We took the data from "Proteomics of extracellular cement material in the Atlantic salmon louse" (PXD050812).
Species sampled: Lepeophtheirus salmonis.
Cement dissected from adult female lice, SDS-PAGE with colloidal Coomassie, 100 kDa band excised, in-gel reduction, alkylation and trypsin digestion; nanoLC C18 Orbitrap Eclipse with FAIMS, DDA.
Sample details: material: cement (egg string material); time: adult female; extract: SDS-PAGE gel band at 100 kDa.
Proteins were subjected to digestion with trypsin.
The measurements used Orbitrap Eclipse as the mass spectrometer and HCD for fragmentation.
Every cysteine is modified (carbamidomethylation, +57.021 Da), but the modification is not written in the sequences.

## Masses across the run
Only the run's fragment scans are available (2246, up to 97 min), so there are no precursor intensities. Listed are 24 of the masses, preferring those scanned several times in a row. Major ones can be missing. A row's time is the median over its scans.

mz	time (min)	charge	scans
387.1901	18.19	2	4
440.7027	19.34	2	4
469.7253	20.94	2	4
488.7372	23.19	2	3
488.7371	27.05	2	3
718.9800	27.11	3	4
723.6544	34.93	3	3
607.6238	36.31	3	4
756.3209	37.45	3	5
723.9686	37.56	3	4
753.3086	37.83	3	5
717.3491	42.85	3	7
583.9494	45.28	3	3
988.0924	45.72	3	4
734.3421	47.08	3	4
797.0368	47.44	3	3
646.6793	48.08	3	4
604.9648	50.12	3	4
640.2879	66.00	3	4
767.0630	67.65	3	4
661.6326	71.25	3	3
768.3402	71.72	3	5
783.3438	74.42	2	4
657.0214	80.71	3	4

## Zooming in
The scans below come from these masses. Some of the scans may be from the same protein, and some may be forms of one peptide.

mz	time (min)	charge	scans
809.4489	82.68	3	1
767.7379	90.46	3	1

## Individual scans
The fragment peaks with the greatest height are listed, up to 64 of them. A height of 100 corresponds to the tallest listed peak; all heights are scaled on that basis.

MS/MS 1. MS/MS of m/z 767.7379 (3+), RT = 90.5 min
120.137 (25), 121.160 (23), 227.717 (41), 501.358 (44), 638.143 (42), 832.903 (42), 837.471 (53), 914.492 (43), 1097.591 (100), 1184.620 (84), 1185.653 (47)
Leading candidate: LDSASAFAGAIISPYYDSLLVK
Match confidence: low, 60%
Also possible: n/a
Source protein: PC (LSAA_12756, A0A7R8HCH2), if the peptide is right
What each peak is:
837.471  y7
914.492  y17^2+
1097.591  y9
1184.620  y10

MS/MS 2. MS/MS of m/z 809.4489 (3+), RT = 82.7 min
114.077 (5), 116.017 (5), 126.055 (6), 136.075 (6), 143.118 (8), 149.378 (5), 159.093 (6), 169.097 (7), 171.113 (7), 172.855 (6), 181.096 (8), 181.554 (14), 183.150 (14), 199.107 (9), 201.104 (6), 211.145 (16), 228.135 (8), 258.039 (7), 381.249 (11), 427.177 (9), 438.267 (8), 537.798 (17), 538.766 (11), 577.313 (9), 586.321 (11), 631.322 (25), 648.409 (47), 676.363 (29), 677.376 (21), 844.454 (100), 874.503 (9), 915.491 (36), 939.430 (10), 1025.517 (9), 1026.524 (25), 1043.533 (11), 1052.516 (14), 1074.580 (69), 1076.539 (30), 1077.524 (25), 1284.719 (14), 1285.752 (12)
Leading candidate: LPVAPAVPEAEPLVQAPAPVFEGK
Match confidence: fairly high, 90%
Also possible: n/a
Source protein: Putative cuticle protein (A7TZC9)
What each peak is:
143.118  internal-VA-CO
169.097  internal-AP
171.113  internal-VA
183.150  a2
211.145  b2
228.135  internal-VQ
381.249  b4
438.267  internal-PLVQ
648.409  b7
676.363  y6
844.454  y8
874.503  b9
915.491  y9
1026.524  y10-NH3
1074.580  b11
1284.719  b13

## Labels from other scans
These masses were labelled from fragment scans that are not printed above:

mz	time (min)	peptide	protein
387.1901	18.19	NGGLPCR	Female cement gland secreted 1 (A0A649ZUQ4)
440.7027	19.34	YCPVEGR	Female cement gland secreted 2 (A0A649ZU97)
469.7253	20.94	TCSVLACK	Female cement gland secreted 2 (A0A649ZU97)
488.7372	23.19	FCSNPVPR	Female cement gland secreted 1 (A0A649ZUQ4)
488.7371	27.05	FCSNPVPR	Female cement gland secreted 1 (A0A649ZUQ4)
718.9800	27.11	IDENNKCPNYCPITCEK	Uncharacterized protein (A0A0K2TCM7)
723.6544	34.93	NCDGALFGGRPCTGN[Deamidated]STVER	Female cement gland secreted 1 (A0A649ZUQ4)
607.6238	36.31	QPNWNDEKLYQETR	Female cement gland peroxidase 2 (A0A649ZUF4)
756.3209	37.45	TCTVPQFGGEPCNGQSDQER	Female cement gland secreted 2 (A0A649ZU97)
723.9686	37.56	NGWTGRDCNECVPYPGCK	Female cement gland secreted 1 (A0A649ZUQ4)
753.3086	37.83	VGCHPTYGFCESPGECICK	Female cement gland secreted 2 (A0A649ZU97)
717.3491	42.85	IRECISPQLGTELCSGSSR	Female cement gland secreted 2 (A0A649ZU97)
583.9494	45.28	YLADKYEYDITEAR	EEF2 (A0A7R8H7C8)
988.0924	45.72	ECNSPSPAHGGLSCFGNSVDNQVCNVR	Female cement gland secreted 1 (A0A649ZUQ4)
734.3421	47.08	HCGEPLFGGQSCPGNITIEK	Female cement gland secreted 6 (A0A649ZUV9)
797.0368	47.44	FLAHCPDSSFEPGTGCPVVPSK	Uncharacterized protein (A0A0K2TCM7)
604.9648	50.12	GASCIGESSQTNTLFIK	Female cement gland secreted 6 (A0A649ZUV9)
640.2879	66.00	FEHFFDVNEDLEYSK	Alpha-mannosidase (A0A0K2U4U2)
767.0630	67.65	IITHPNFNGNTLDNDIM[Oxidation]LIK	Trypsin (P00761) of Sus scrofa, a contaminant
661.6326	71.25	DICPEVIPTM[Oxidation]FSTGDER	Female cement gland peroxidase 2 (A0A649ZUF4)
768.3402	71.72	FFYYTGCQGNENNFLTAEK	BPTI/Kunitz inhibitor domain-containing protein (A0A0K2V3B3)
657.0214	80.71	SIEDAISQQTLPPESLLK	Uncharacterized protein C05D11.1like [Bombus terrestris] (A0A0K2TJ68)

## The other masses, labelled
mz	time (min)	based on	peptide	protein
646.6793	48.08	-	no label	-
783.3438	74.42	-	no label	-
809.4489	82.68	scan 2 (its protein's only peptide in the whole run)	LPVAPAVPEAEPLVQAPAPVFEGK	Putative cuticle protein (A7TZC9) (rests on one peptide)
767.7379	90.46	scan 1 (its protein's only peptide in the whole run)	LDSASAFAGAIISPYYDSLLVK (uncertain)	PC (A0A7R8HCH2), if the peptide is right (rests on one peptide)